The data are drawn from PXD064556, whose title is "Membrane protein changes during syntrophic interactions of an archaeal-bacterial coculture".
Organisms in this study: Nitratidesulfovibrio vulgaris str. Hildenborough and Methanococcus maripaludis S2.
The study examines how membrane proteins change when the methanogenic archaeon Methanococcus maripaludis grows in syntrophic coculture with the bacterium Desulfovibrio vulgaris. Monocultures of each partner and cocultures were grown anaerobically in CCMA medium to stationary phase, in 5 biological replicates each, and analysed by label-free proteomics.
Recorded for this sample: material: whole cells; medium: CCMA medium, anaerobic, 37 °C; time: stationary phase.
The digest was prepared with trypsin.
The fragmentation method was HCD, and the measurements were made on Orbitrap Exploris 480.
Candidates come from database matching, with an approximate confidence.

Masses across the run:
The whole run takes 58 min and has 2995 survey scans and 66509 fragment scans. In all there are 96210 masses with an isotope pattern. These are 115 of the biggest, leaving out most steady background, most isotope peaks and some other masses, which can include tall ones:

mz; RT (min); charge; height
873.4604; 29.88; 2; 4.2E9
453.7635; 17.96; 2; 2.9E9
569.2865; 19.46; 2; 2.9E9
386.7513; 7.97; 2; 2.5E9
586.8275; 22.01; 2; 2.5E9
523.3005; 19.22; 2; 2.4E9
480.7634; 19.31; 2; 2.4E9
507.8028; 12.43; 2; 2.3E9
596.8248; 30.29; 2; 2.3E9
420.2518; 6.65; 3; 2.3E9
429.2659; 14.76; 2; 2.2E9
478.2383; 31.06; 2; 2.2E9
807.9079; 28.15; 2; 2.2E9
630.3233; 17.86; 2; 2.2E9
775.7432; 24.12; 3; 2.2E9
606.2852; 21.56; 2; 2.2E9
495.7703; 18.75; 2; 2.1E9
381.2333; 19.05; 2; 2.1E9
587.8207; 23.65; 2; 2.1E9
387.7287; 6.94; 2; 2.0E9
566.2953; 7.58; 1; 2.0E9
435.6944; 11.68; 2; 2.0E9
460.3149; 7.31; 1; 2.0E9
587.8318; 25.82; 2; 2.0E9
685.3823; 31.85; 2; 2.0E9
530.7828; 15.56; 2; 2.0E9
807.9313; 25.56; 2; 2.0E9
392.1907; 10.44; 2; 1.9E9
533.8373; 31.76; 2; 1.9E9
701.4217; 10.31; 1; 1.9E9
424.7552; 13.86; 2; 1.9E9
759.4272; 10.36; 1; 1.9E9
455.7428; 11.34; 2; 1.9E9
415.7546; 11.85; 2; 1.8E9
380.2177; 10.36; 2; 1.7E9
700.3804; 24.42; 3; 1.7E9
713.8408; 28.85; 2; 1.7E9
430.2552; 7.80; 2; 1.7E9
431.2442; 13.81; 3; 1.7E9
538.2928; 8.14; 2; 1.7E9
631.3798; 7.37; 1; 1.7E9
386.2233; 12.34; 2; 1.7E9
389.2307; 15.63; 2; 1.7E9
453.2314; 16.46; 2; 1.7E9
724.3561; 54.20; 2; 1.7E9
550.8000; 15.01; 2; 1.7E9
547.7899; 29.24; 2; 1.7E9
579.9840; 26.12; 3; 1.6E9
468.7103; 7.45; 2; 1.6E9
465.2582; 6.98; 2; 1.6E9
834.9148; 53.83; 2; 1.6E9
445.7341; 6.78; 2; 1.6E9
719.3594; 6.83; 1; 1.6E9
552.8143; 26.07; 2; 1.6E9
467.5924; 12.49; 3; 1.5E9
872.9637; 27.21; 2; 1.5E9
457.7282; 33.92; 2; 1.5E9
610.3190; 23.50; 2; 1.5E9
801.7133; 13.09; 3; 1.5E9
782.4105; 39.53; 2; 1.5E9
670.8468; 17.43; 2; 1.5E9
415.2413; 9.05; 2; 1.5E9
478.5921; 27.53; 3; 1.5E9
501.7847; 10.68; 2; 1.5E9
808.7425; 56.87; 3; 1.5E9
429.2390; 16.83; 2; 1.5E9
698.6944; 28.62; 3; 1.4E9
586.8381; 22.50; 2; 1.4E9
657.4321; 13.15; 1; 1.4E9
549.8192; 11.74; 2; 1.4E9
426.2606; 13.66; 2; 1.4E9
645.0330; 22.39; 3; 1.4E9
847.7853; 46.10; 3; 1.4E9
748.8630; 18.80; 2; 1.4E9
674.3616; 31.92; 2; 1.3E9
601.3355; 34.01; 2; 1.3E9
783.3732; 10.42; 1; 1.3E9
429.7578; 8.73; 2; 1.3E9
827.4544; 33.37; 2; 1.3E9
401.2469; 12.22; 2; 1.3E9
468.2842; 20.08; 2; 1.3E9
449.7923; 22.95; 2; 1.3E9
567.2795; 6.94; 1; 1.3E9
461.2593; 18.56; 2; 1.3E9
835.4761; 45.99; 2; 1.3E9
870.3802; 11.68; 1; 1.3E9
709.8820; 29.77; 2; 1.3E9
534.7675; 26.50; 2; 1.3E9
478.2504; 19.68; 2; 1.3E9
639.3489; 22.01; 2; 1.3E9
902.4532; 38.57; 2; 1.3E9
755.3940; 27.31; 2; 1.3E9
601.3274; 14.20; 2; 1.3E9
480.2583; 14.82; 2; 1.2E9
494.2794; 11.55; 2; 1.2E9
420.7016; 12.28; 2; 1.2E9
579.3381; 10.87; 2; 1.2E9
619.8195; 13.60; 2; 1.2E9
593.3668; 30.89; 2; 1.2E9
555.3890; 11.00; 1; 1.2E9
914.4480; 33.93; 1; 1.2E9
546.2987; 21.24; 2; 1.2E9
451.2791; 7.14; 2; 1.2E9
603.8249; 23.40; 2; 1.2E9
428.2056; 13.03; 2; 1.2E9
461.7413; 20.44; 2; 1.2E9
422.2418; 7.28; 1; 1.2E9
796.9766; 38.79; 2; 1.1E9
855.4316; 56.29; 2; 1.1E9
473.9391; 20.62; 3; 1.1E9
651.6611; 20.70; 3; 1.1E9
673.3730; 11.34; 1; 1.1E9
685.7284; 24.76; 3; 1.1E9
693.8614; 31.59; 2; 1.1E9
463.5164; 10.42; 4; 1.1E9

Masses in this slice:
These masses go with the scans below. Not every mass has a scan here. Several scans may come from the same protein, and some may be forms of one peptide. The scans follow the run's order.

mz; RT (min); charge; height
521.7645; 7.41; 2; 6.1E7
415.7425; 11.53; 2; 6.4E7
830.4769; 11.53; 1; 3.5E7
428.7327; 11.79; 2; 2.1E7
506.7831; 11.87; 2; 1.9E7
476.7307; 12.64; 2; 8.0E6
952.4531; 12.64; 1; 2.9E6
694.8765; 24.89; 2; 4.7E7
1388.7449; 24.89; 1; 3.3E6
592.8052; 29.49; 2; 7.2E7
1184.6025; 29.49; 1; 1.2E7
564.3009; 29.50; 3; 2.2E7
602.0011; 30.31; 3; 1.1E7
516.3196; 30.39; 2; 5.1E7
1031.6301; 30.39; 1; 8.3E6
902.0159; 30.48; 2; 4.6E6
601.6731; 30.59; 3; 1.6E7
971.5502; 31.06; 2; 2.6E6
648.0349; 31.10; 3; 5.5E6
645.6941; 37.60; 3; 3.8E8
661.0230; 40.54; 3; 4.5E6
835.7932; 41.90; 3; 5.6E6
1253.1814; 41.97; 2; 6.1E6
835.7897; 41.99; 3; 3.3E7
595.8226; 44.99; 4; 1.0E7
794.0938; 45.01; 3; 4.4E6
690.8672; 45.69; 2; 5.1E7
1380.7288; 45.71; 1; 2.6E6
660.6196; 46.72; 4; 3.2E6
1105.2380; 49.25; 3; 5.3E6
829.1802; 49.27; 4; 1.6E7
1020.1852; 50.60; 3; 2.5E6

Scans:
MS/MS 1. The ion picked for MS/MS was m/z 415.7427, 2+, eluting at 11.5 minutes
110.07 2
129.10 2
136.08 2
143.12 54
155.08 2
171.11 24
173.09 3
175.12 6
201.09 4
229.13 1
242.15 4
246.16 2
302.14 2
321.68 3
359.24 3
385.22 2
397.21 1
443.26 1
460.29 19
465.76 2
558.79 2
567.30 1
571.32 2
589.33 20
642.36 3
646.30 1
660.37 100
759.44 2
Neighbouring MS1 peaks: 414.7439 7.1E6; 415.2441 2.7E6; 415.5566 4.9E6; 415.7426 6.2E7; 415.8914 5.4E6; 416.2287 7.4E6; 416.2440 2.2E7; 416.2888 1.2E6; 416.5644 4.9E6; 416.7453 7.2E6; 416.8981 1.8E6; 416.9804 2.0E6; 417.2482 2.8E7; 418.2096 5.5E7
Marked peaks:
- y1 +R, 175.12
- y2 +A, 246.16
- y3 +L, 359.24
- y4 +T, 460.29
- y5 +E, 589.33
- y6 +A, 660.37
- y7 +V, 759.44
- b2 +AV, 171.11
- b3 +A, 242.15
- y2-NH3, 229.13
- y4-NH3, 443.26
- y5-H2O, 571.32
- y6-H2O, 642.36
- y6-H2O 2+, 321.68
- a2, 143.12
- internal-AE-CO, 173.09
- internal-AE, 201.09
- internal-AET, 302.14
Best hit: AVAETLAR [secure, 99%]
From: 3-oxoacyl-[acyl-carrier-protein] reductase (fabG, Q72CS7, Nitratidesulfovibrio vulgaris)

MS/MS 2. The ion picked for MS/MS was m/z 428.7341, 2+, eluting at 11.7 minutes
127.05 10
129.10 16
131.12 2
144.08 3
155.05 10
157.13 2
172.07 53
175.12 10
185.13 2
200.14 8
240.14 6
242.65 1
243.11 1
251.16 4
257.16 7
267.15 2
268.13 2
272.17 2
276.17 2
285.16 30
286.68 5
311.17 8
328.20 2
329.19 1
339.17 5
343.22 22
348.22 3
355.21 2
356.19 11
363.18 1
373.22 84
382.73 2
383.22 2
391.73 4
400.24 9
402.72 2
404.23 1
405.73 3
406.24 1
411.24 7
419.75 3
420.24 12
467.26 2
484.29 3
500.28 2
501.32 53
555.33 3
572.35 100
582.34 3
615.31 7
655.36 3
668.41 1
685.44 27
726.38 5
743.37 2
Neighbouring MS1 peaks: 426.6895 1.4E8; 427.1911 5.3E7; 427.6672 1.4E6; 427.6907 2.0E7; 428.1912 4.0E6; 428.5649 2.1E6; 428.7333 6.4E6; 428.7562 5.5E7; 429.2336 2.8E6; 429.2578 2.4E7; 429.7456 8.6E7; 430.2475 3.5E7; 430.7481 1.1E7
Marked peaks:
- y1 +R, 175.12
- y2 +P, 272.17
- y4 +EV, 500.28
- y5 +D, 615.31
- y6 +Q, 743.37
- y6-H2O 2+, 363.18
- b3-H2O, 339.17
Best hit: LQDEVPR [probable, 90%]
From: Rhodanese-like domain protein (DVU_1368, Q72CB5, Nitratidesulfovibrio vulgaris)

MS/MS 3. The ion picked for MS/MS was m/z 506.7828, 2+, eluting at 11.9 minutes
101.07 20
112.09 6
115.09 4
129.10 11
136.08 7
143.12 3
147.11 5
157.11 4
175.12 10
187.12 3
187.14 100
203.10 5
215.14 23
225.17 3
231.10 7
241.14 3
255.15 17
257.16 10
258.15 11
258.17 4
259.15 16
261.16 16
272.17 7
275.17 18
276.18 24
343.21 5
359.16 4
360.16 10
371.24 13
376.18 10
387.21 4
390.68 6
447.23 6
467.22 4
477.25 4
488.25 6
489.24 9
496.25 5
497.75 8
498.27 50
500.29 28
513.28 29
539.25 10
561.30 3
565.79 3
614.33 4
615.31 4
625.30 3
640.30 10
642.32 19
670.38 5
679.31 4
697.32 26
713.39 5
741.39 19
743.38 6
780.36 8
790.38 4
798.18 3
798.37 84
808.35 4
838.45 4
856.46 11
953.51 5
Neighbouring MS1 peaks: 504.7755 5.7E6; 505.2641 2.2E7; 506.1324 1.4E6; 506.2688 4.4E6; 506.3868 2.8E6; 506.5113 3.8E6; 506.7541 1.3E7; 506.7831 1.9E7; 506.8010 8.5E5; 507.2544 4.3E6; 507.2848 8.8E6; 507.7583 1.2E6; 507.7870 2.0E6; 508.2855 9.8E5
Against scan 2, this peptide measures about 156.10 Da heavier. Shared peaks include scan 2's y1, y2, y4, y5 and y6.
Marked peaks:
- y1 +R, 175.12
- y2 +P, 272.17
- y3 +V, 371.24
- y4 +E, 500.29
- y5 +D, 615.31
- y6 +Q, 743.38
- y7 +L, 856.46
- b4, 513.28
- b5 +E, 642.32
- b6 +V, 741.39
- b7 +P, 838.45
- y1-H2O, 157.11
- y2-NH3, 255.15
- b4-NH3, 496.25
- b5-NH3, 625.30
- a5, 614.33
- a6, 713.39
- precursor-NH3 2+, 498.27
- immonium Q, 101.07
- immonium R-NH3, 112.09
Best hit: RLQDEVPR [secure, 99%]
From: Rhodanese-like domain protein (DVU_1368, Q72CB5, Nitratidesulfovibrio vulgaris)
Likely interfering peptide: TLTGTYDGGK (2+), giving y1 147.11, b2 215.14, y3 261.16, y4 376.18, y5 539.25, y6 640.30, y7 697.32, y8 798.37

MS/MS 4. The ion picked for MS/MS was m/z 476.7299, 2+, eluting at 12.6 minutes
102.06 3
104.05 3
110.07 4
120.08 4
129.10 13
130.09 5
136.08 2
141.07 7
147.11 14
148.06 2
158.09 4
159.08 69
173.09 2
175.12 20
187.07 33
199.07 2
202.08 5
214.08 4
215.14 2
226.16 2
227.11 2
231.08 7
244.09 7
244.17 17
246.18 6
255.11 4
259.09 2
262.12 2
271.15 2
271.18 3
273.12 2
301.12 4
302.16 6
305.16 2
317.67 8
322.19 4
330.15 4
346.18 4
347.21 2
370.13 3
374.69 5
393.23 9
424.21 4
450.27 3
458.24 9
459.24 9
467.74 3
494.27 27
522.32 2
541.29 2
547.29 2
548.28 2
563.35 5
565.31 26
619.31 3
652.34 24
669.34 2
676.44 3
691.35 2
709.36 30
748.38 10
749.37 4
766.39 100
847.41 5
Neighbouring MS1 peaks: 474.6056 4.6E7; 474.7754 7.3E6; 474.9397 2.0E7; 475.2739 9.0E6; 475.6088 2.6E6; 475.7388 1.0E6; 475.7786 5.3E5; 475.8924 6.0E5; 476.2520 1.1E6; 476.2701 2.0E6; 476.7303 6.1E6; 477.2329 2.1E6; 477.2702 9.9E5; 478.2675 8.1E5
Marked peaks:
- y1 +R, 175.12
- y2 +F, 322.19
- y3 +A, 393.23
- y4 +T, 494.27
- y5 +A, 565.31
- y6 +S, 652.34
- y7 +G, 709.36
- y8 +G, 766.39
- b2 +DA, 187.07
- b3 +G, 244.09
- b4 +G, 301.12
- y1-NH3, 158.09
- y2-NH3, 305.16
- y5-NH3, 548.28
- y6-H2O 2+, 317.67
- y7-H2O, 691.35
- y7-H2O 2+, 346.18
- y8-H2O, 748.38
- y8-H2O 2+, 374.69
- a2, 159.08
- a4, 273.12
- internal-AT, 173.09
- internal-GGS, 202.08
- immonium F, 120.08
Best hit: DAGGSATAFR [secure, 99%]
From: 3-oxoacyl-[acyl-carrier-protein] reductase (fabG, Q72CS7, Nitratidesulfovibrio vulgaris)

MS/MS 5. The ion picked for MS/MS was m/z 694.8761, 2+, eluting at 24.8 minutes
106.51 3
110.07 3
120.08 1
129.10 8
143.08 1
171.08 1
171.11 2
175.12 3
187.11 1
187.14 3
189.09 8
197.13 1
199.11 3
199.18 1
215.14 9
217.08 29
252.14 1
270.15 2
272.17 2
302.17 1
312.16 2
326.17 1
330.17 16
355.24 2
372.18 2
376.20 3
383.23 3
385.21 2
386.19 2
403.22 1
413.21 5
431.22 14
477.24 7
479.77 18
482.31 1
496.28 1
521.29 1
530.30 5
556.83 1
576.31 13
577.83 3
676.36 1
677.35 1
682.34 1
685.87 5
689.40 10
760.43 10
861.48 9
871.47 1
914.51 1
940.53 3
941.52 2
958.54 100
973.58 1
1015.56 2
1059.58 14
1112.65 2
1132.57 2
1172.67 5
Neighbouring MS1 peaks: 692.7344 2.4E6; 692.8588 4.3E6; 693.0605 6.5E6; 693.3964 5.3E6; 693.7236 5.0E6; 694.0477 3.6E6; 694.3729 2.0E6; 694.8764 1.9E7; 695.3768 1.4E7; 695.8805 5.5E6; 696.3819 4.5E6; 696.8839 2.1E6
Marked peaks:
- y1 +R, 175.12
- y4 +GGS, 376.20
- y5 +T, 477.24
- y6 +V, 576.31
- y7 +I, 689.40
- y8 +A, 760.43
- y9 +T, 861.48
- y10 +P, 958.54
- y10 2+, 479.77
- y11 +T, 1059.58
- y11 2+, 530.30
- y12 +L, 1172.67
- b2 +SE, 217.08
- b3 +L, 330.17
- b4 +T, 431.22
- y10-H2O, 940.53
- y10-NH3, 941.52
- y11-H2O 2+, 521.29
- y12-H2O 2+, 577.83
- b3-H2O, 312.16
- b4-H2O, 413.21
- b7-H2O, 682.34
- a2, 189.09
- a3, 302.17
- a4, 403.22
- precursor-H2O 2+, 685.87
- internal-TP-CO, 171.11
- internal-LT-CO, 187.14
- internal-LT-H2O, 197.13
- internal-TP, 199.11
- internal-LT, 215.14
- internal-PTA-H2O, 252.14
- internal-PTA, 270.15
- internal-PTAI, 383.23
Best hit: SELTPTAIVTGGSR [secure, 99%]
From: 3-oxoacyl-[acyl-carrier-protein] reductase (fabG, Q72CS7, Nitratidesulfovibrio vulgaris)

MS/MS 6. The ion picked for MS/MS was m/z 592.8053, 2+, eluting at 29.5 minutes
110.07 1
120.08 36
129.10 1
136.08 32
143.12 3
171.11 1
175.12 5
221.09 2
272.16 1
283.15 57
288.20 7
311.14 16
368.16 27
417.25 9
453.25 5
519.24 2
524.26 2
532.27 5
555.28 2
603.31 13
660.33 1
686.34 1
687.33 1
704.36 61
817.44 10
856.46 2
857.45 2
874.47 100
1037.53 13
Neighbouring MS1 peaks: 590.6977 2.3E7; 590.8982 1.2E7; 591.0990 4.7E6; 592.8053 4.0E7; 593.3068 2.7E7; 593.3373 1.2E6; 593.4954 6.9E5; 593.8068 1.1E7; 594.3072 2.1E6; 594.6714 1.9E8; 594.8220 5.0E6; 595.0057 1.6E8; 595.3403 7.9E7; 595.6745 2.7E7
Marked peaks:
- y1 +R, 175.12
- y2 +L, 288.20
- y3 +E, 417.25
- y4 +D, 532.27
- y5 +A, 603.31
- y6 +T, 704.36
- y7 +I, 817.44
- y8 +G, 874.47
- y9 +Y, 1037.53
- b2 +FY, 311.14
- b3 +G, 368.16
- y6-H2O, 686.34
- y6-NH3, 687.33
- y8-H2O, 856.46
- a2, 283.15
- internal-GI-CO, 143.12
- internal-GI, 171.11
- internal-YG, 221.09
- internal-GIT, 272.16
- immonium F, 120.08
- immonium Y, 136.08
- y8-H2O isotope, 857.45
Best hit: FYGITADELR [secure, 99%]
From: Rhodanese-like domain protein (DVU_1368, Q72CB5, Nitratidesulfovibrio vulgaris)

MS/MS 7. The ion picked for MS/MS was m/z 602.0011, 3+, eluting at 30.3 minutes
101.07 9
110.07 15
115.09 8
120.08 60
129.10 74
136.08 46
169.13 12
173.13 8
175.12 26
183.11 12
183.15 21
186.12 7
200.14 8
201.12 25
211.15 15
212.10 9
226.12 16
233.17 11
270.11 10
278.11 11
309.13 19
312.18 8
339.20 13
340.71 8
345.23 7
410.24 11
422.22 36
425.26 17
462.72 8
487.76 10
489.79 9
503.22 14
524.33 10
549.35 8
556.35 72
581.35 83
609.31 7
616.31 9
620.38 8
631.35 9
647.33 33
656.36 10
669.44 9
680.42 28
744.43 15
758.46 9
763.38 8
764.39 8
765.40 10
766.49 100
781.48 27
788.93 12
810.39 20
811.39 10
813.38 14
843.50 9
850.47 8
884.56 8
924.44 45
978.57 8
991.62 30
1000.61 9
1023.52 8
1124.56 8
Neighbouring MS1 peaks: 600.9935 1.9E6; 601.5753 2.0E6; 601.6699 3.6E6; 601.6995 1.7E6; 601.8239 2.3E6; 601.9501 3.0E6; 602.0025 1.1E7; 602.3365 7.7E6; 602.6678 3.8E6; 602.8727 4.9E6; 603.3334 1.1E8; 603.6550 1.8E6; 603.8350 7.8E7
Marked peaks:
- y5, 556.35
- y6 +L, 669.44
- y7 +P, 766.49
- b3 +NGH, 309.13
- b4 +I, 422.22
- b7 +PGA, 647.33
- b8 +Y, 810.39
- b9 +N, 924.44
- b9 2+, 462.72
- y1-H2O, 129.10
- y2-H2O, 200.14
- y2-NH3, 201.12
- internal-PGA, 226.12
- internal-LPQ, 339.20
- internal-PQLA, 410.24
- internal-PGAYNI, 616.31
- internal-PLPQLA, 620.38
- immonium Q, 101.07
- immonium H, 110.07
- immonium Y, 136.08
Best hit: NGHIPGAYNIPLPQLAK at M+1 [probable, 85%]
From: Rhodanese-like domain protein (DVU_1368, Q72CB5, Nitratidesulfovibrio vulgaris)

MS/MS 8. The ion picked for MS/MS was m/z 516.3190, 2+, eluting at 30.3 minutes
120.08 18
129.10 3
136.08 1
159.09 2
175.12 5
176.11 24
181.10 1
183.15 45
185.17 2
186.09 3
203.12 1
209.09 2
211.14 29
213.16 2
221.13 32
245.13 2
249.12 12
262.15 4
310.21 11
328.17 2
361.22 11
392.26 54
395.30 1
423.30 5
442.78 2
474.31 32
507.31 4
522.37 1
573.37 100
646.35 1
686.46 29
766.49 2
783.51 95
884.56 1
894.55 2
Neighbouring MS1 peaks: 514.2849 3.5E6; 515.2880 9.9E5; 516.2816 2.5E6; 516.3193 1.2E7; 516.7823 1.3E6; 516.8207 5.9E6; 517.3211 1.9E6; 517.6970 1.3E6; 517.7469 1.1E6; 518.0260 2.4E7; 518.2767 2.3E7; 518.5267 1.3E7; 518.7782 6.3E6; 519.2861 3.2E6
Marked peaks:
- y1 +R, 175.12
- y2 +S, 262.15
- y3 +V, 361.22
- y4 +L, 474.31
- y5 +V, 573.37
- y6 +I, 686.46
- y7 +P, 783.51
- y7 2+, 392.26
- y8 +T, 884.56
- y8 2+, 442.78
- b2 +FT, 249.12
- y2-NH3, 245.13
- y7-NH3, 766.49
- b3-H2O, 328.17
- a2, 221.13
- precursor-H2O 2+, 507.31
- internal-PI-CO, 183.15
- internal-IV-CO, 185.17
- internal-PI, 211.14
- internal-IV, 213.16
- internal-PIV, 310.21
- internal-PIVL, 423.30
- internal-PIVLV, 522.37
- immonium F, 120.08
Best hit: FTPIVLVSR [secure, 99%]
From: Rhodanese-like domain protein (DVU_1368, Q72CB5, Nitratidesulfovibrio vulgaris)

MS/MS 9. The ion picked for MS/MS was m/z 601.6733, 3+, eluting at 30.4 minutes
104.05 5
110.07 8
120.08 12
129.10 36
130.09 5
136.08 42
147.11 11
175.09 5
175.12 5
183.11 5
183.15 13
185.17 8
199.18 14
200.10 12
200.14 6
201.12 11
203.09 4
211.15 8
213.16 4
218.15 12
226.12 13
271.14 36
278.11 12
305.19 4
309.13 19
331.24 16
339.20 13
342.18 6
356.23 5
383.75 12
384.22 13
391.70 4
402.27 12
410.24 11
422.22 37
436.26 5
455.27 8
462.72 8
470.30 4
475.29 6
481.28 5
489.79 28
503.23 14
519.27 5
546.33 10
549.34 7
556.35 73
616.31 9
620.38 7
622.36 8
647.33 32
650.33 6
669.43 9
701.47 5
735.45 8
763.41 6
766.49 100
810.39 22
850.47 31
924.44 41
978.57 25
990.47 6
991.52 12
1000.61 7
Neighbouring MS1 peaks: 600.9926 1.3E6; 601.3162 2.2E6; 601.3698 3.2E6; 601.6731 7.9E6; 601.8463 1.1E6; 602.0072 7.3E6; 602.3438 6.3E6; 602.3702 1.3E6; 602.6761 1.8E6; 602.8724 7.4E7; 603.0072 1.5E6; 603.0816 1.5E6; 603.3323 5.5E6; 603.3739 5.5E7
Marked peaks:
- y1 +K, 147.11
- y2 +A, 218.15
- y3 +L, 331.24
- y5 +PQ, 556.35
- y6 +L, 669.43
- y7 +P, 766.49
- y7 2+, 383.75
- b3 +NGH, 309.13
- b4 +I, 422.22
- b5 +P, 519.27
- b7 +GA, 647.33
- b8 +Y, 810.39
- b9 +N, 924.44
- b9 2+, 462.72
- y1-H2O, 129.10
- y1-NH3, 130.09
- y2-H2O, 200.14
- y2-NH3, 201.12
- internal-IP-CO, 183.15
- internal-IP, 211.15
- internal-PQ, 226.12
- internal-YN, 278.11
- internal-LPQ, 339.20
- internal-PQLA, 410.24
- internal-PLPQ, 436.26
- internal-PGAYN, 503.23
- internal-PLPQL, 549.34
- internal-PGAYNI, 616.31
- immonium H, 110.07
- immonium Y, 136.08
Best hit: NGHIPGAYNIPLPQLAK [secure, 99%]
From: Rhodanese-like domain protein (DVU_1368, Q72CB5, Nitratidesulfovibrio vulgaris)

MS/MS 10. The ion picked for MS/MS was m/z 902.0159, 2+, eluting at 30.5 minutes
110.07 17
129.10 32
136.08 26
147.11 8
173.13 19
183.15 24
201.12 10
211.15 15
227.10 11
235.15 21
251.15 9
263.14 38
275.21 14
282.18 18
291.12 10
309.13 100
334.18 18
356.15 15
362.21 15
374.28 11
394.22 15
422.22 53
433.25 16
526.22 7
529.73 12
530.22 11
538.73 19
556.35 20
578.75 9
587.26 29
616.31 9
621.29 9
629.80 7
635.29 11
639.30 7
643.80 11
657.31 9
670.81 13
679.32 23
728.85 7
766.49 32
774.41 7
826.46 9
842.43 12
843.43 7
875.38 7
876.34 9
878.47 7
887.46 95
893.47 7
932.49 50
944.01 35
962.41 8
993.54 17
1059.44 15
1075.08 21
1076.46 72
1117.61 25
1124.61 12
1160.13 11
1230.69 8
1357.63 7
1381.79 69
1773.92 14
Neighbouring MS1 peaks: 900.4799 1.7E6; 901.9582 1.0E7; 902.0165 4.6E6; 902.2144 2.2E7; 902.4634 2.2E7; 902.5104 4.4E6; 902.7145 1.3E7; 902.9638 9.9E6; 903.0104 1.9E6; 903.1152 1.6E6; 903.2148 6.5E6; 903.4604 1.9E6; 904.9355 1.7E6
The same neutral mass as scan 9, in a different charge state and at about the same time. Recurring here: that scan's b3, b4, y1, y5 and y7.
Marked peaks:
- y1 +K, 147.11
- y5, 556.35
- y7 +PL, 766.49
- y13, 1381.79
- b3 +NGH, 309.13
- b4 +I, 422.22
- y1-H2O, 129.10
- y2-NH3, 201.12
- b3-H2O, 291.12
- a4, 394.22
- internal-PGAYNI, 616.31
- immonium H, 110.07
- immonium Y, 136.08
Best hit: NGHIPGAYNIPLPQLAK [probable, 90%]
From: Rhodanese-like domain protein (DVU_1368, Q72CB5, Nitratidesulfovibrio vulgaris)

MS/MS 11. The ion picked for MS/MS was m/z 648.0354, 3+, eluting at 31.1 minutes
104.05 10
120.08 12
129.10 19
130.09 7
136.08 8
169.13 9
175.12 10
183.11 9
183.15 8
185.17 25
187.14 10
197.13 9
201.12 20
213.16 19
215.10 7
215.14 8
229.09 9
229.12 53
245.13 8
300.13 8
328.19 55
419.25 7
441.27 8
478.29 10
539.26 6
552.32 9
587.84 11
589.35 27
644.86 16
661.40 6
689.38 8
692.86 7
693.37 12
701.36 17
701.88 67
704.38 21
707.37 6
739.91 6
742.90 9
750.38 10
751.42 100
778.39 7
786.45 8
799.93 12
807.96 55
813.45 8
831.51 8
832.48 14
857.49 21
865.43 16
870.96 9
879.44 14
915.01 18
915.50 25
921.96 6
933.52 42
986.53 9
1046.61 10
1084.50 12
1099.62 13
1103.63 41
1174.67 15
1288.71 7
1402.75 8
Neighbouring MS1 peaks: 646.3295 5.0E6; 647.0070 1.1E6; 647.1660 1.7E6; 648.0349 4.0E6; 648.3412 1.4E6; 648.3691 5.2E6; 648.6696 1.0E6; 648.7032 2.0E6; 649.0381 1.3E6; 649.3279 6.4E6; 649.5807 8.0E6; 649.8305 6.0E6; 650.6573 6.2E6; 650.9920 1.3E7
Marked peaks:
- y3 +IMR, 419.25
- y5 +GL, 589.35
- y6 +D, 704.38
- y7 +K, 832.48
- y8 +T, 933.52
- y9 +I, 1046.61
- y10 +G, 1103.63
- y10 2+, 552.32
- y11 +A, 1174.67
- y11 2+, 587.84
- y12 +N, 1288.71
- y12 2+, 644.86
- y13 +N, 1402.75
- y13 2+, 701.88
- y14 2+ +V, 751.42
- y15 2+ +L, 807.96
- y16 2+ +V, 857.49
- y17 2+ +D, 915.01
- b2 +LD, 229.12
- b3 +V, 328.19
- b4 +L, 441.27
- y8-H2O, 915.50
- y13-NH3 2+, 693.37
- y14-NH3 2+, 742.90
- a2, 201.12
- internal-VL-CO, 185.17
- internal-IT-CO, 187.14
- internal-IT-H2O, 197.13
- internal-VL, 213.16
- internal-DV, 215.10
- internal-IT, 215.14
- internal-NN, 229.09
- immonium M, 104.05
Best hit: LDVLVNNAGITKDGLIMR [secure, 99%]
From: 3-oxoacyl-[acyl-carrier-protein] reductase (fabG, Q72CS7, Nitratidesulfovibrio vulgaris)

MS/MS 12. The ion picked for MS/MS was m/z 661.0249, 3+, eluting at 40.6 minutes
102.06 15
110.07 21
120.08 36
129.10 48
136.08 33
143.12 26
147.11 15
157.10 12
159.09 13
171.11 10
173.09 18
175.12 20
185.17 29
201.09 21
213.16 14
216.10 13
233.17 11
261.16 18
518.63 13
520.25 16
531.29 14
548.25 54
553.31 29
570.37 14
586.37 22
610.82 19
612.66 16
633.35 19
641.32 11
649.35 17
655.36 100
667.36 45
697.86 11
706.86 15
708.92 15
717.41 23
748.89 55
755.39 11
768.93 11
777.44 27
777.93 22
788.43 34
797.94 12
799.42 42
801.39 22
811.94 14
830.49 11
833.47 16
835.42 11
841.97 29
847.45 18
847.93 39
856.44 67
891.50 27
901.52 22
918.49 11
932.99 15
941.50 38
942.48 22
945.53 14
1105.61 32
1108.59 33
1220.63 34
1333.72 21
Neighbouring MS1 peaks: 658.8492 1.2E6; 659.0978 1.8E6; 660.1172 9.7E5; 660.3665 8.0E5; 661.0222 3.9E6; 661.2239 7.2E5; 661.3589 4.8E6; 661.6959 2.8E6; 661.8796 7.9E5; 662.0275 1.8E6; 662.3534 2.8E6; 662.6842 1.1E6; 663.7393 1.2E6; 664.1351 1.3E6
Marked peaks:
- y1 +R, 175.12
- y4 +ENI, 531.29
- y6 +KE, 788.43
- y7 +L, 901.52
- y9 +GF, 1105.61
- y9 2+, 553.31
- y10 +D, 1220.63
- y10 2+, 610.82
- y11 +L, 1333.72
- y11 2+, 667.36
- y12 2+ +Y, 748.89
- y13 2+ +T, 799.42
- y14 2+ +N, 856.44
- y16 2+ +GI, 941.50
- b2 +VG, 157.10
- y14-H2O 2+, 847.45
- y14-NH3 2+, 847.93
- y16-NH3 2+, 932.99
- a2, 129.10
- internal-GI-CO, 143.12
- internal-GI, 171.11
- internal-NT, 216.10
- immonium E, 102.06
- immonium F, 120.08
- immonium Y, 136.08
Best hit: VGINTYLDGFLKEENIR [secure, 99%]
From: RNase L inhibitor (MMP0382, Q6M089, Methanococcus maripaludis)
Likely interfering peptide: LVYDIMGIIQR (2+), giving b2 213.16, y5 586.37, y6 717.41, y7 830.49, y8 945.53, y9 1108.59

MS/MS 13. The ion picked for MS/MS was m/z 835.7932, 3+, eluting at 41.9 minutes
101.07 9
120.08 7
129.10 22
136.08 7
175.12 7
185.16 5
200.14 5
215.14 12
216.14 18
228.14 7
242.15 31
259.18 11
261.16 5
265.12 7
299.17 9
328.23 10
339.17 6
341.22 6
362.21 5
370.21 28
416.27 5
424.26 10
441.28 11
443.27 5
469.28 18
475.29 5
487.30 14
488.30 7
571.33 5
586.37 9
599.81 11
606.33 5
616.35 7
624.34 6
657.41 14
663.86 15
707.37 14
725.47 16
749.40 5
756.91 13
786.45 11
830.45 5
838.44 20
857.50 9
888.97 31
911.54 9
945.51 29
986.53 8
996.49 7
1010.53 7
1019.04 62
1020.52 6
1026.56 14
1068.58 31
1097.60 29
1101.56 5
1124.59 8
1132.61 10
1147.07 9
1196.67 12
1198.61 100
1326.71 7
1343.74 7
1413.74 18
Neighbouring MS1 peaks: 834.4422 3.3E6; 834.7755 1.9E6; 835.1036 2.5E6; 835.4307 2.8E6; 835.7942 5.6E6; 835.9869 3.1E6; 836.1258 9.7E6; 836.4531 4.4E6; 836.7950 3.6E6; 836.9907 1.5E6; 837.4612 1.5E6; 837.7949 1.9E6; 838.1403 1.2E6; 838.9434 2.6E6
Marked peaks:
- y1 +R, 175.12
- y4 +AGI, 416.27
- y5 +A, 487.30
- y6 +V, 586.37
- y7 +A, 657.41
- y8 +E, 786.45
- y9 +A, 857.50
- y10 +E, 986.53
- y11 +D, 1101.56
- y12 +P, 1198.61
- y12 2+, 599.81
- y13 +K, 1326.71
- y13 2+, 663.86
- y14 +S, 1413.74
- y14 2+, 707.37
- y15 2+ +V, 756.91
- y16 2+ +Y, 838.44
- y17 2+ +T, 888.97
- y18 2+ +L, 945.51
- y19 2+ +F, 1019.04
- y20 2+ +V, 1068.58
- y21 2+ +Q, 1132.61
- b3 +AGL, 242.15
- b4 +Q, 370.21
- b5 +V, 469.28
- b6 +F, 616.35
- y19-NH3 2+, 1010.53
- a2, 101.07
- a5, 441.28
- internal-QV-CO, 200.14
- internal-SK, 216.14
- internal-QV, 228.14
- internal-FL, 261.16
- internal-TY, 265.12
- internal-GLQ, 299.17
- internal-LQV, 341.22
- internal-FLT, 362.21
- immonium F, 120.08
- immonium Y, 136.08
Best hit: AGLQVFLTYVSKPDEAEAVAAGIR [secure, 99%]
From: 3-oxoacyl-[acyl-carrier-protein] reductase (fabG, Q72CS7, Nitratidesulfovibrio vulgaris)
Likely interfering peptide: TLLFVADGEPVAALVR (2+), giving b2 215.14, b3 328.23, b4 475.29, y7 725.47, y9 911.54, y10 1026.56, y11 1097.60, y12 1196.67, y13 1343.74

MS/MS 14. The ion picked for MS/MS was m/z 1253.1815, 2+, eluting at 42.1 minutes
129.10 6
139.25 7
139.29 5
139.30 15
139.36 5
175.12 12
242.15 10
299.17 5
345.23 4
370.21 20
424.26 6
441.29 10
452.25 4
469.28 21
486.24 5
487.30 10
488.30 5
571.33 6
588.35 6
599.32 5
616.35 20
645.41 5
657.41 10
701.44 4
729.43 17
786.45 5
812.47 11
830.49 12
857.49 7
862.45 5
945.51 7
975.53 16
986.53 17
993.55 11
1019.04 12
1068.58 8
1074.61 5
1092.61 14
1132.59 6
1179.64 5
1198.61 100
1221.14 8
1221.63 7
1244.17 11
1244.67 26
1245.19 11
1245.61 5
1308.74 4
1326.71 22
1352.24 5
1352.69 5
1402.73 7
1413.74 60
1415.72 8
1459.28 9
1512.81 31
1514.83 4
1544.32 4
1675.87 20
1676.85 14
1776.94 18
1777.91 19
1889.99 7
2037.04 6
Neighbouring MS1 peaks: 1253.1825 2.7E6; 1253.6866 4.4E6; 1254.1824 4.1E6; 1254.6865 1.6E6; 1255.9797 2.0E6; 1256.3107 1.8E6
Same neutral mass as scan 13, at another charge and at about the same time. Recurring here: scan 13's y9, y10, y12, y13, y14, y18 2+, y19 2+ and y20 2+.
Marked peaks:
- y1 +R, 175.12
- y3 +GI, 345.23
- y5 +AA, 487.30
- y7 +AV, 657.41
- y8 +E, 786.45
- y9 +A, 857.49
- y10 +E, 986.53
- y12 +PD, 1198.61
- y13 +K, 1326.71
- y14 +S, 1413.74
- y15 +V, 1512.81
- y16 +Y, 1675.87
- y17 +T, 1776.94
- y18 +L, 1889.99
- y18 2+, 945.51
- y19 2+ +F, 1019.04
- y20 2+ +V, 1068.58
- b3 +AGL, 242.15
- b4 +Q, 370.21
- b5 +V, 469.28
- b6 +F, 616.35
- b7 +L, 729.43
- b8 +T, 830.49
- b9 +Y, 993.55
- b10 +V, 1092.61
- b11 +S, 1179.64
- b5-NH3, 452.25
- b6-NH3, 599.32
- b8-H2O, 812.47
- b9-H2O, 975.53
- b10-H2O, 1074.61
- a5, 441.29
- a6, 588.35
- a7, 701.44
- precursor-H2O 2+, 1244.17
- precursor-NH3 2+, 1244.67
- internal-GLQ, 299.17
Best hit: AGLQVFLTYVSKPDEAEAVAAGIR [secure, 99%]
From: 3-oxoacyl-[acyl-carrier-protein] reductase (fabG, Q72CS7, Nitratidesulfovibrio vulgaris)

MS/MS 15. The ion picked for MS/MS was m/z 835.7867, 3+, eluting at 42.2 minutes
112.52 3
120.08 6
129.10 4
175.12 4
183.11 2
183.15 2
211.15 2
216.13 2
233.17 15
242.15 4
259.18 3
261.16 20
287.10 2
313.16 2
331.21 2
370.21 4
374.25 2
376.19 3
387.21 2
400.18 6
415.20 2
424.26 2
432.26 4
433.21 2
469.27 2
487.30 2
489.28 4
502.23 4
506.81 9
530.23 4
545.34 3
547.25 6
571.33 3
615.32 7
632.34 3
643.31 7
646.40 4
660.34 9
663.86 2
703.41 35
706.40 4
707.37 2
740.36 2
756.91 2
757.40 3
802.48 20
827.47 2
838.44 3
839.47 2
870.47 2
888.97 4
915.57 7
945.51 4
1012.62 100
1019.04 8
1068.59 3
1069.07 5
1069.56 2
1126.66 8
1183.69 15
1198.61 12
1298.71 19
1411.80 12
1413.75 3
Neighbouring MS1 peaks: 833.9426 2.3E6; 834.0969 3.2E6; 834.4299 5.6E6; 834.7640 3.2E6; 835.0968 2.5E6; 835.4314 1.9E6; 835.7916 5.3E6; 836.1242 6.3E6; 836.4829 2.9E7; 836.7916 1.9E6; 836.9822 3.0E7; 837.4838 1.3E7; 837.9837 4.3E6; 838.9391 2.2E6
Same neutral mass as scan 14, at another charge and at about the same time. The peaks in common include that scan's b5, y1, y5, y12, y14, y18 2+, y19 2+ and y20 2+.
Marked peaks:
- y1 +R, 175.12
- y5, 487.30
- y12, 1198.61
- y13 2+ +K, 663.86
- y14 +S, 1413.75
- y14 2+, 707.37
- y15 2+ +V, 756.91
- y16 2+ +Y, 838.44
- y17 2+ +T, 888.97
- y18 2+ +L, 945.51
- y19 2+ +F, 1019.04
- y20 2+ +V, 1068.59
- b3 +AGL, 242.15
- b4 +Q, 370.21
- b5 +V, 469.27
- immonium F, 120.08
Best hit: AGLQVFLTYVSKPDEAEAVAAGIR [probable, 90%]
From: 3-oxoacyl-[acyl-carrier-protein] reductase (fabG, Q72CS7, Nitratidesulfovibrio vulgaris)
Likely interfering peptide: IFLDGNPIVGTLTGVR (2+), giving b2 261.16, y3 331.21, b3 374.25, b4 489.28, y5 545.34, y6 646.40, b6 660.34, y7 703.41, b7 757.40, y8 802.48, b8 870.47, y9 915.57, y10 1012.62, y11 1126.66, y12 1183.69, y13 1298.71, y14 1411.80

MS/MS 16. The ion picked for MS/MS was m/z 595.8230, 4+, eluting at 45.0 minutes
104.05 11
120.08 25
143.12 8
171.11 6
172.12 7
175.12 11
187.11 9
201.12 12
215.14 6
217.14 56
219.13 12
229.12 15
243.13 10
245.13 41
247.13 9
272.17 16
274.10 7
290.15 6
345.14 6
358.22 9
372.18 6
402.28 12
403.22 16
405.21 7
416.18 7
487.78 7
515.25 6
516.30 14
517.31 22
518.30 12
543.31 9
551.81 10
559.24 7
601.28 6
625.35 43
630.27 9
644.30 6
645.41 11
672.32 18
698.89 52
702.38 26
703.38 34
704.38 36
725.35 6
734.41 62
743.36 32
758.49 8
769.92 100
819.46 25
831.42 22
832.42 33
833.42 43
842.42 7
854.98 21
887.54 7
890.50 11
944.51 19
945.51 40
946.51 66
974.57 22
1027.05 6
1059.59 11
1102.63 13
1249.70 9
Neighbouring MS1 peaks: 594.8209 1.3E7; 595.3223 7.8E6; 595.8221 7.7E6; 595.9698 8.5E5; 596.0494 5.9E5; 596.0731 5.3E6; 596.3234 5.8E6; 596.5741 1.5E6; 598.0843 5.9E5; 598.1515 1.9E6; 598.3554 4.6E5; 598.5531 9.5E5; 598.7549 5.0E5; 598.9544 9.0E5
Marked peaks:
- y1 +R, 175.12
- y3 +KV, 402.28
- y6 +IKD, 758.49
- y7 +E, 887.54
- y8 +S, 974.57
- y8 2+, 487.78
- y9 +Q, 1102.63
- y9 2+, 551.81
- y10 +F, 1249.70
- y10 2+, 625.35
- y11 2+ +F, 698.89
- y12 2+ +A, 734.41
- y13 2+ +A, 769.92
- y14 2+ +V, 819.46
- y15 2+ +A, 854.98
- y16 2+ +A, 890.50
- y19 2+ +SDA, 1027.05
- b2 +LD, 229.12
- b6, 601.28
- b7 +A, 672.32
- b8 +A, 743.36
- b9 +V, 842.42
- b8-H2O, 725.35
- a2, 201.12
- internal-AV-CO, 143.12
- internal-AV, 171.11
- internal-VS, 187.11
- internal-EI-CO, 215.14
- internal-EI, 243.13
- internal-SDA, 274.10
- internal-AAF, 290.15
- immonium F, 120.08
Best hit: LDVSDAAAVAAFFQSEIKDKVR [secure, 99%]
From: 3-oxoacyl-[acyl-carrier-protein] reductase (fabG, Q72CS7, Nitratidesulfovibrio vulgaris)
Likely interfering peptide: MLLEWIMPR (2+), giving b2 245.13, y2 272.17, b3 358.22, y3 403.22, y4 516.30, y5 702.38, y6 831.42, y7 944.51

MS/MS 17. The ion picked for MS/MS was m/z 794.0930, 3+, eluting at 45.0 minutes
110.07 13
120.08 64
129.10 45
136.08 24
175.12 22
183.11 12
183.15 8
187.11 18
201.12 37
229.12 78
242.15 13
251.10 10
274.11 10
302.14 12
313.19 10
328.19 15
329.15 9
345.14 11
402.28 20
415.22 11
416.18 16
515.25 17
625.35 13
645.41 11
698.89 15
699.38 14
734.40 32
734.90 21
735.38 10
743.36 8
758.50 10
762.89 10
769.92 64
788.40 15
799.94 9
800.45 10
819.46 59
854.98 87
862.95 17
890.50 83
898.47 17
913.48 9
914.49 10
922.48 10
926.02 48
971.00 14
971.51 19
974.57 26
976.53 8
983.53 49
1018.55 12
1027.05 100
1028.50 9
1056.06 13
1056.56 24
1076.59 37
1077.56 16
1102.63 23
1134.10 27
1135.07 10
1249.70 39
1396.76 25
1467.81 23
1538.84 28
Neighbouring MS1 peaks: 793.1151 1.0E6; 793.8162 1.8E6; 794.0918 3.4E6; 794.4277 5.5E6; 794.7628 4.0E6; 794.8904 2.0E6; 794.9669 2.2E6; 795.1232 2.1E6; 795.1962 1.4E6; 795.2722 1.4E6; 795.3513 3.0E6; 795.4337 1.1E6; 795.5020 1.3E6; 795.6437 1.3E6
Same neutral mass as scan 16, in a different charge state and at about the same time. The peaks in common include that scan's y10 2+, y11 2+, y12 2+, y13 2+, y14 2+, y15 2+, y16 2+ and y19 2+.
Marked peaks:
- y1 +R, 175.12
- y3 +KV, 402.28
- y5 +KD, 645.41
- y6 +I, 758.50
- y8 +SE, 974.57
- y9 +Q, 1102.63
- y10 +F, 1249.70
- y10 2+, 625.35
- y11 +F, 1396.76
- y11 2+, 698.89
- y12 +A, 1467.81
- y12 2+, 734.40
- y13 +A, 1538.84
- y13 2+, 769.92
- y14 2+ +V, 819.46
- y15 2+ +A, 854.98
- y16 2+ +A, 890.50
- y17 2+ +A, 926.02
- y18 2+ +D, 983.53
- y19 2+ +S, 1027.05
- y20 2+ +V, 1076.59
- y21 2+ +D, 1134.10
- b2 +LD, 229.12
- b3 +V, 328.19
- b4 +S, 415.22
- b8, 743.36
- a2, 201.12
- internal-VS, 187.11
- internal-AAV, 242.15
- internal-SDA, 274.11
- internal-DVS, 302.14
- internal-AAAV, 313.19
- internal-DAAA, 329.15
- internal-QSE, 345.14
- immonium F, 120.08
Best hit: LDVSDAAAVAAFFQSEIKDKVR [secure, 99%]
From: 3-oxoacyl-[acyl-carrier-protein] reductase (fabG, Q72CS7, Nitratidesulfovibrio vulgaris)

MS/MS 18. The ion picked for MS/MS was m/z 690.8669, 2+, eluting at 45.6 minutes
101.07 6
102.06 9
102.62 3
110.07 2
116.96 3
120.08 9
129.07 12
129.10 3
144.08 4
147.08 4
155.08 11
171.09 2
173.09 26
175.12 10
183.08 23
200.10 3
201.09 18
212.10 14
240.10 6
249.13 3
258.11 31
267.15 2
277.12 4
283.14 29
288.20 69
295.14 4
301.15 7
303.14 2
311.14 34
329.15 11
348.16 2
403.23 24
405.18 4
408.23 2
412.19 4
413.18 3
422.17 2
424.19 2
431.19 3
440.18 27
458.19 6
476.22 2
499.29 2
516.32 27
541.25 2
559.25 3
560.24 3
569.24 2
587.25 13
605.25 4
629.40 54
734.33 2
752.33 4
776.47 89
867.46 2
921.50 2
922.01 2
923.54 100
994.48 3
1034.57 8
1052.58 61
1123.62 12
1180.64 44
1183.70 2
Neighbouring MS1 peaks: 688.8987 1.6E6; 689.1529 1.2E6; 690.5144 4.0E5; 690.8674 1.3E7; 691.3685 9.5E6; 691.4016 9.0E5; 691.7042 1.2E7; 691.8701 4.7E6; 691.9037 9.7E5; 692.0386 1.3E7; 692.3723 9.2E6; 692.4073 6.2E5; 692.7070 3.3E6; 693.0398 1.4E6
Marked peaks:
- y1 +R, 175.12
- y2 +L, 288.20
- y3 +D, 403.23
- y4 +L, 516.32
- y5 +L, 629.40
- y6 +F, 776.47
- y7 +F, 923.54
- y8 +E, 1052.58
- y9 +A, 1123.62
- y10 +G, 1180.64
- b2 +EA, 201.09
- b3 +G, 258.11
- b4 +A, 329.15
- b5 +E, 458.19
- b6 +F, 605.25
- b7 +F, 752.33
- y4-NH3, 499.29
- y8-H2O, 1034.57
- b2-H2O, 183.08
- b3-H2O, 240.10
- b4-H2O, 311.14
- b5-H2O, 440.18
- b6-H2O, 587.25
- a1, 102.06
- a2, 173.09
- a4, 301.15
- internal-AG-CO, 101.07
- internal-AG, 129.07
- internal-AGA, 200.10
- internal-EF-CO, 249.13
- internal-FF-CO, 267.15
- internal-EF, 277.12
- internal-FF, 295.14
- internal-AEF, 348.16
- internal-GAEF, 405.18
- internal-FFL, 408.23
- internal-EFF, 424.19
- immonium F, 120.08
Best hit: EAGAEFFLLDLR [secure, 99%]
From: Rhodanese-like domain protein (DVU_1368, Q72CB5, Nitratidesulfovibrio vulgaris)

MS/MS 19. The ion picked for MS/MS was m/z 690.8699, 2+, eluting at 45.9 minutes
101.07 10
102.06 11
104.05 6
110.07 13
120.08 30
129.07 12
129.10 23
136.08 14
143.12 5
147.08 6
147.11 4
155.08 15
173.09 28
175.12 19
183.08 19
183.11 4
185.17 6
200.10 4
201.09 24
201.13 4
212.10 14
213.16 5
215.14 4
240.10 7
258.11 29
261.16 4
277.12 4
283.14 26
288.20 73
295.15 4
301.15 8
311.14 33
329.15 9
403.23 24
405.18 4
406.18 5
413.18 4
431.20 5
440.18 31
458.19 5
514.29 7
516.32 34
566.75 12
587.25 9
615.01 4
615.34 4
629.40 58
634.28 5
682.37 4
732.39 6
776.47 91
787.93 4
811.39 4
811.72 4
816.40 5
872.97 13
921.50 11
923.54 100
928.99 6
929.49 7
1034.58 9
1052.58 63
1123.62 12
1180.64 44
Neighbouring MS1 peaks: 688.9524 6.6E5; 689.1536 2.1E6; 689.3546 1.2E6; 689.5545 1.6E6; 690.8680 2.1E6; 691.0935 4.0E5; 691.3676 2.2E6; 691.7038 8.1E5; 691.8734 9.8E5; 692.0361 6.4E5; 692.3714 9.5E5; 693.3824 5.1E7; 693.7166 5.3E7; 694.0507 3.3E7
The same precursor as scan 18 and at about the same time. Shared peaks include that scan's y3, y4, y5, y6, y7, y8, y9 and y10.
Marked peaks:
- y1 +R, 175.12
- y2 +L, 288.20
- y3 +D, 403.23
- y4 +L, 516.32
- y5 +L, 629.40
- y6 +F, 776.47
- y7 +F, 923.54
- y8 +E, 1052.58
- y9 +A, 1123.62
- y10 +G, 1180.64
- b2 +EA, 201.09
- b3 +G, 258.11
- b4 +A, 329.15
- b5 +E, 458.19
- b2-H2O, 183.08
- b3-H2O, 240.10
- b4-H2O, 311.14
- b5-H2O, 440.18
- b6-H2O, 587.25
- a1, 102.06
- a2, 173.09
- a4, 301.15
- internal-AG-CO, 101.07
- internal-AG, 129.07
- internal-AGA, 200.10
- internal-FL, 261.16
- internal-EF, 277.12
- internal-FF, 295.15
- internal-GAEF, 405.18
- immonium F, 120.08
Best hit: EAGAEFFLLDLR [secure, 99%]
From: Rhodanese-like domain protein (DVU_1368, Q72CB5, Nitratidesulfovibrio vulgaris)

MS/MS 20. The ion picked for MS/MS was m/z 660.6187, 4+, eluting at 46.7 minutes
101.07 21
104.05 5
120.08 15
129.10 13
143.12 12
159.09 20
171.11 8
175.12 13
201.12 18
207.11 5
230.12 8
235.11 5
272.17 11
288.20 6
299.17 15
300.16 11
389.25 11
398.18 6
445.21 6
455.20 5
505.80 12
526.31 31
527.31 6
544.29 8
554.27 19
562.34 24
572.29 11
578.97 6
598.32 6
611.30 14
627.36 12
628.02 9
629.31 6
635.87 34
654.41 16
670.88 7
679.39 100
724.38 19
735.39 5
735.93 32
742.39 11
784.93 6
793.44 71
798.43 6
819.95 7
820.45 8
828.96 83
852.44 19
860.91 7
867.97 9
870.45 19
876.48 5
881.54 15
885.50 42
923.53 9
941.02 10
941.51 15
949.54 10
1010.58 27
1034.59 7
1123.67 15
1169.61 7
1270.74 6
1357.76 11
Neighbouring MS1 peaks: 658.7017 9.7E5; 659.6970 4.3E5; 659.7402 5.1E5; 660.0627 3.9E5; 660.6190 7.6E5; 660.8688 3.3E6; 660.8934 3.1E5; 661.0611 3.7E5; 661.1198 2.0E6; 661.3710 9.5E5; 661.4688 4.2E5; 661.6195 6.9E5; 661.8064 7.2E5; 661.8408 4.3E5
Marked peaks: none made
Best hit: not identified

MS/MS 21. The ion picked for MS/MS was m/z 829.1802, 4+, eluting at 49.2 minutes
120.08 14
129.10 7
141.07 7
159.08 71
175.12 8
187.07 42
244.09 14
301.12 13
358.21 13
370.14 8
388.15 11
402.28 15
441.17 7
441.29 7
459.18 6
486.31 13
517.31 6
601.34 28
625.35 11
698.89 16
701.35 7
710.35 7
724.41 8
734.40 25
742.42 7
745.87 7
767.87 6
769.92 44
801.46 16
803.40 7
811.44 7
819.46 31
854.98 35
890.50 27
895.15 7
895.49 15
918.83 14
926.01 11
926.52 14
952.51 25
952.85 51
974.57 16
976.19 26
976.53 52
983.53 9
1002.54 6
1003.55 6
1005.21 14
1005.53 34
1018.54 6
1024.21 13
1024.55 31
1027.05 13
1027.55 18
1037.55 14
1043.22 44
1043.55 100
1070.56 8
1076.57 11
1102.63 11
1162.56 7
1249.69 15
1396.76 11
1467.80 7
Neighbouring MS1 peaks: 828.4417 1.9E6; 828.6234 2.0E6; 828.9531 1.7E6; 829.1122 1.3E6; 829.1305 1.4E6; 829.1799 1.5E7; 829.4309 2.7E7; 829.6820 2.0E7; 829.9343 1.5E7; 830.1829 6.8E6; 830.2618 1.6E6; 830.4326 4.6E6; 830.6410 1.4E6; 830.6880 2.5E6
Against scan 16, the neutral mass is about 933.43 Da heavier. Recurring here: that scan's y10 2+, y11 2+, y12 2+, y13 2+, y14 2+, y15 2+, y16 2+ and y19 2+. Moved by the same mass: that scan's b2 to 1162.56 (b12 here).
Marked peaks:
- y1 +R, 175.12
- y3 +KV, 402.28
- y4 +D, 517.31
- y8, 974.57
- y9 +Q, 1102.63
- y10 +F, 1249.69
- y10 2+, 625.35
- y11 +F, 1396.76
- y11 2+, 698.89
- y12 +A, 1467.80
- y12 2+, 734.40
- y13 2+ +A, 769.92
- y14 2+ +V, 819.46
- y15 2+ +A, 854.98
- y16 2+ +A, 890.50
- y17 2+ +A, 926.01
- y18 2+ +D, 983.53
- y19 2+ +S, 1027.05
- y24 3+, 895.15
- y25 3+ +A, 918.83
- y26 3+ +T, 952.51
- y27 3+ +A, 976.19
- y28 3+ +S, 1005.21
- y29 3+ +G, 1024.21
- y30 3+ +G, 1043.22
- b2 +DA, 187.07
- b3 +G, 244.09
- b4 +G, 301.12
- b5 +S, 388.15
- b6 +A, 459.18
- b12, 1162.56
- b16 2+, 767.87
- y19-NH3 2+, 1018.54
- b5-H2O, 370.14
- b6-H2O, 441.17
- a2, 159.08
- immonium F, 120.08
- y24 3+ isotope, 895.49
- y17 2+ isotope, 926.52
- y26 3+ isotope, 952.85
- y27 3+ isotope, 976.53
- y28 3+ isotope, 1005.53
- y29 3+ isotope, 1024.55
- y19 2+ isotope, 1027.55
- y30 3+ isotope, 1043.55
Best hit: DAGGSATAFRLDVSDAAAVAAFFQSEIKDKVR [secure, 99%]
From: 3-oxoacyl-[acyl-carrier-protein] reductase (fabG, Q72CS7, Nitratidesulfovibrio vulgaris)

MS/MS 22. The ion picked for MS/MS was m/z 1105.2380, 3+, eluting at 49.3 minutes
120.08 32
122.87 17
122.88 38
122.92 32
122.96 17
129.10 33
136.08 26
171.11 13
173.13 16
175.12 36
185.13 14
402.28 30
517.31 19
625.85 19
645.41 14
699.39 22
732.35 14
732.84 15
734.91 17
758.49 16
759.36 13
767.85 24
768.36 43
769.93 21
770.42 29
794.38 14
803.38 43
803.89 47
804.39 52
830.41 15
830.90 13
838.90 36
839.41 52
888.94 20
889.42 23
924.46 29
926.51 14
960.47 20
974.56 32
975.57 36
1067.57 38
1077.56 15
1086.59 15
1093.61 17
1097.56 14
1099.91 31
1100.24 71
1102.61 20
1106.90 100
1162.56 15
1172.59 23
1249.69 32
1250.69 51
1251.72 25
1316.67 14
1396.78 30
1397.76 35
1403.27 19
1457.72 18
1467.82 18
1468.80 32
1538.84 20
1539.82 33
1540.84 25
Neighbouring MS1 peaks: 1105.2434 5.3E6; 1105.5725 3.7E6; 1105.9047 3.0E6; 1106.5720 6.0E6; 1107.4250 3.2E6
The same neutral mass as scan 21, in a different charge state and at about the same time. Recurring here: that scan's y3, y4, y8, y9, y10, y11, y12 and y13 2+.
Marked peaks:
- y1 +R, 175.12
- y3 +KV, 402.28
- y4 +D, 517.31
- y5 +K, 645.41
- y6 +I, 758.49
- y8 +SE, 974.56
- y9 +Q, 1102.61
- y10 +F, 1249.69
- y11 +F, 1396.78
- y12 +A, 1467.82
- y13 +A, 1538.84
- y13 2+, 769.93
- b12, 1162.56
- b15 2+ +VSD, 732.35
- b16 2+ +A, 767.85
- b17 2+ +A, 803.38
- b18 2+ +A, 838.90
- y20-H2O 2+, 1067.57
- b16-NH3 2+, 759.36
- b17-H2O 2+, 794.38
- b23-H2O 2+, 1097.56
- immonium F, 120.08
- b16 2+ isotope, 768.36
- y13 2+ isotope, 770.42
- b17 2+ isotope, 803.89
- b17 2+ 2nd isotope, 804.39
- b18 2+ isotope, 839.41
- y8 isotope, 975.57
Best hit: DAGGSATAFRLDVSDAAAVAAFFQSEIKDKVR [secure, 99%]
From: 3-oxoacyl-[acyl-carrier-protein] reductase (fabG, Q72CS7, Nitratidesulfovibrio vulgaris)

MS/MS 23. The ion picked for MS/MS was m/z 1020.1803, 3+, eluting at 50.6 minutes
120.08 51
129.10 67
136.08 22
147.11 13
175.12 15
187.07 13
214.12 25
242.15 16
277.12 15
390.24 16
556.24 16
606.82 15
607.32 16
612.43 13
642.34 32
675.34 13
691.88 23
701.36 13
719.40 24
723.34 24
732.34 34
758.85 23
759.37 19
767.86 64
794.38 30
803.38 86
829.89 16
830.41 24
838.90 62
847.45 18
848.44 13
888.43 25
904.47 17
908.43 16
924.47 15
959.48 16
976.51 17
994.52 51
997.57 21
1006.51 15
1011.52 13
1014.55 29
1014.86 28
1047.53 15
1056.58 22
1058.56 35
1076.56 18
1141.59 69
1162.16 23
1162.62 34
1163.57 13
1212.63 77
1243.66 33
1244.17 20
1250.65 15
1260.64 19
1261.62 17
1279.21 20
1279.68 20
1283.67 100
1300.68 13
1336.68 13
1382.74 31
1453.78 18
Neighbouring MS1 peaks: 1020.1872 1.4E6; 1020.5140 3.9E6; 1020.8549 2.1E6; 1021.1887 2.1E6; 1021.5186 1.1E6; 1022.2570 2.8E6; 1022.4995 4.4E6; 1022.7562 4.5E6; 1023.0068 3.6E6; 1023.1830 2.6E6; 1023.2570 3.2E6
Against scan 21, the neutral mass is about 255.17 Da lighter. The peaks in common include that scan's b2 and b16 2+. Shifted by that mass: scan 21's y3 to 147.11 (y1 here), y8 to 719.40 (y6 here), y9 to 847.45 (y7 here), y10 to 994.52 (y8 here), y11 to 1141.59 (y9 here).
Marked peaks:
- y1 +K, 147.11
- y3 +KD, 390.24
- y6 +SEI, 719.40
- y7 +Q, 847.45
- y8 +F, 994.52
- y9 +F, 1141.59
- y10 +A, 1212.63
- y10 2+, 606.82
- y11 +A, 1283.67
- y11 2+, 642.34
- y12 +V, 1382.74
- y12 2+, 691.88
- y13 +A, 1453.78
- y19 2+, 1006.51
- y24 2+, 1300.68
- b2 +DA, 187.07
- b11, 1047.53
- b13 +DV, 1261.62
- b15 2+ +SD, 732.34
- b16 2+ +A, 767.86
- b17 2+ +A, 803.38
- b18 2+ +A, 838.90
- b19 2+ +V, 888.43
- b21 2+ +AA, 959.48
- y1-H2O, 129.10
- y8-H2O, 976.51
- b15-H2O 2+, 723.34
- b16-H2O 2+, 758.85
- b17-H2O 2+, 794.38
- b18-H2O 2+, 829.89
- internal-AAA, 214.12
- internal-AAV, 242.15
- immonium F, 120.08
- y10 2+ isotope, 607.32
Best hit: DAGGSATAFRLDVSDAAAVAAFFQSEIKDK [secure, 98%]
From: 3-oxoacyl-[acyl-carrier-protein] reductase (fabG, Q72CS7, Nitratidesulfovibrio vulgaris)

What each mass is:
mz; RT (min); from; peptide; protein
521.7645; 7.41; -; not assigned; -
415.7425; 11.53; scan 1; AVAETLAR; fabG
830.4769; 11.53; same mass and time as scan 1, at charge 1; AVAETLAR; fabG
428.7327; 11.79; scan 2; LQDEVPR; Rhodanese-like domain protein (Q72CB5)
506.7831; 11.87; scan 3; RLQDEVPR; Rhodanese-like domain protein (Q72CB5)
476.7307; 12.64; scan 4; DAGGSATAFR; fabG
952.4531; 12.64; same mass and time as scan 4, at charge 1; DAGGSATAFR; fabG
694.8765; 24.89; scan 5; SELTPTAIVTGGSR; fabG
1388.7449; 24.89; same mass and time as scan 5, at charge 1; SELTPTAIVTGGSR; fabG
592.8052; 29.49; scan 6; FYGITADELR; Rhodanese-like domain protein (Q72CB5)
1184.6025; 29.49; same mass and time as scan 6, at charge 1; FYGITADELR; Rhodanese-like domain protein (Q72CB5)
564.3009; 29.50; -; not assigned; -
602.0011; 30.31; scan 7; NGHIPGAYNIPLPQLAK at M+1; Rhodanese-like domain protein (Q72CB5)
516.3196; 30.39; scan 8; FTPIVLVSR; Rhodanese-like domain protein (Q72CB5)
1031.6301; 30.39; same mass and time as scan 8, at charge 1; FTPIVLVSR; Rhodanese-like domain protein (Q72CB5)
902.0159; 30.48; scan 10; NGHIPGAYNIPLPQLAK; Rhodanese-like domain protein (Q72CB5)
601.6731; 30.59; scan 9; NGHIPGAYNIPLPQLAK; Rhodanese-like domain protein (Q72CB5)
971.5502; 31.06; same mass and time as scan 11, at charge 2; LDVLVNNAGITKDGLIMR; fabG
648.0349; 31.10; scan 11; LDVLVNNAGITKDGLIMR; fabG
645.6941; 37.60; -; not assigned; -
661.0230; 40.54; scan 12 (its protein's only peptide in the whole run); VGINTYLDGFLKEENIR; RNase L inhibitor (Q6M089) (rests on one peptide)
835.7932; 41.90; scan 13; AGLQVFLTYVSKPDEAEAVAAGIR; fabG
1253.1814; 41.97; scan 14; AGLQVFLTYVSKPDEAEAVAAGIR; fabG
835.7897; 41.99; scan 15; AGLQVFLTYVSKPDEAEAVAAGIR; fabG
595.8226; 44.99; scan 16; LDVSDAAAVAAFFQSEIKDKVR; fabG
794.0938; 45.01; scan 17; LDVSDAAAVAAFFQSEIKDKVR; fabG
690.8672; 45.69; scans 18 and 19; EAGAEFFLLDLR; Rhodanese-like domain protein (Q72CB5)
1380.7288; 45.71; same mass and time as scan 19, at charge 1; EAGAEFFLLDLR; Rhodanese-like domain protein (Q72CB5)
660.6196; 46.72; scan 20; not assigned; -
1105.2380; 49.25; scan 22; DAGGSATAFRLDVSDAAAVAAFFQSEIKDKVR; fabG
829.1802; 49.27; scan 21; DAGGSATAFRLDVSDAAAVAAFFQSEIKDKVR; fabG
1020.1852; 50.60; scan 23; DAGGSATAFRLDVSDAAAVAAFFQSEIKDK; fabG

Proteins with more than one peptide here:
- Scans 1, 4, 5, 11, 13, 14, 15, 16, 17, 21, 22 and 23: 8 peptides of 3-oxoacyl-[acyl-carrier-protein] reductase (fabG, Q72CS7, Nitratidesulfovibrio vulgaris). These scans cover residues 2-15 and 20-101 of its 247 residues.
- Scans 2, 3, 6, 7, 8, 9, 10, 18 and 19: 6 peptides of Rhodanese-like domain protein (DVU_1368, Q72CB5, Nitratidesulfovibrio vulgaris). These scans cover residues 439-448, 452-463 and 470-503 of its 540 residues.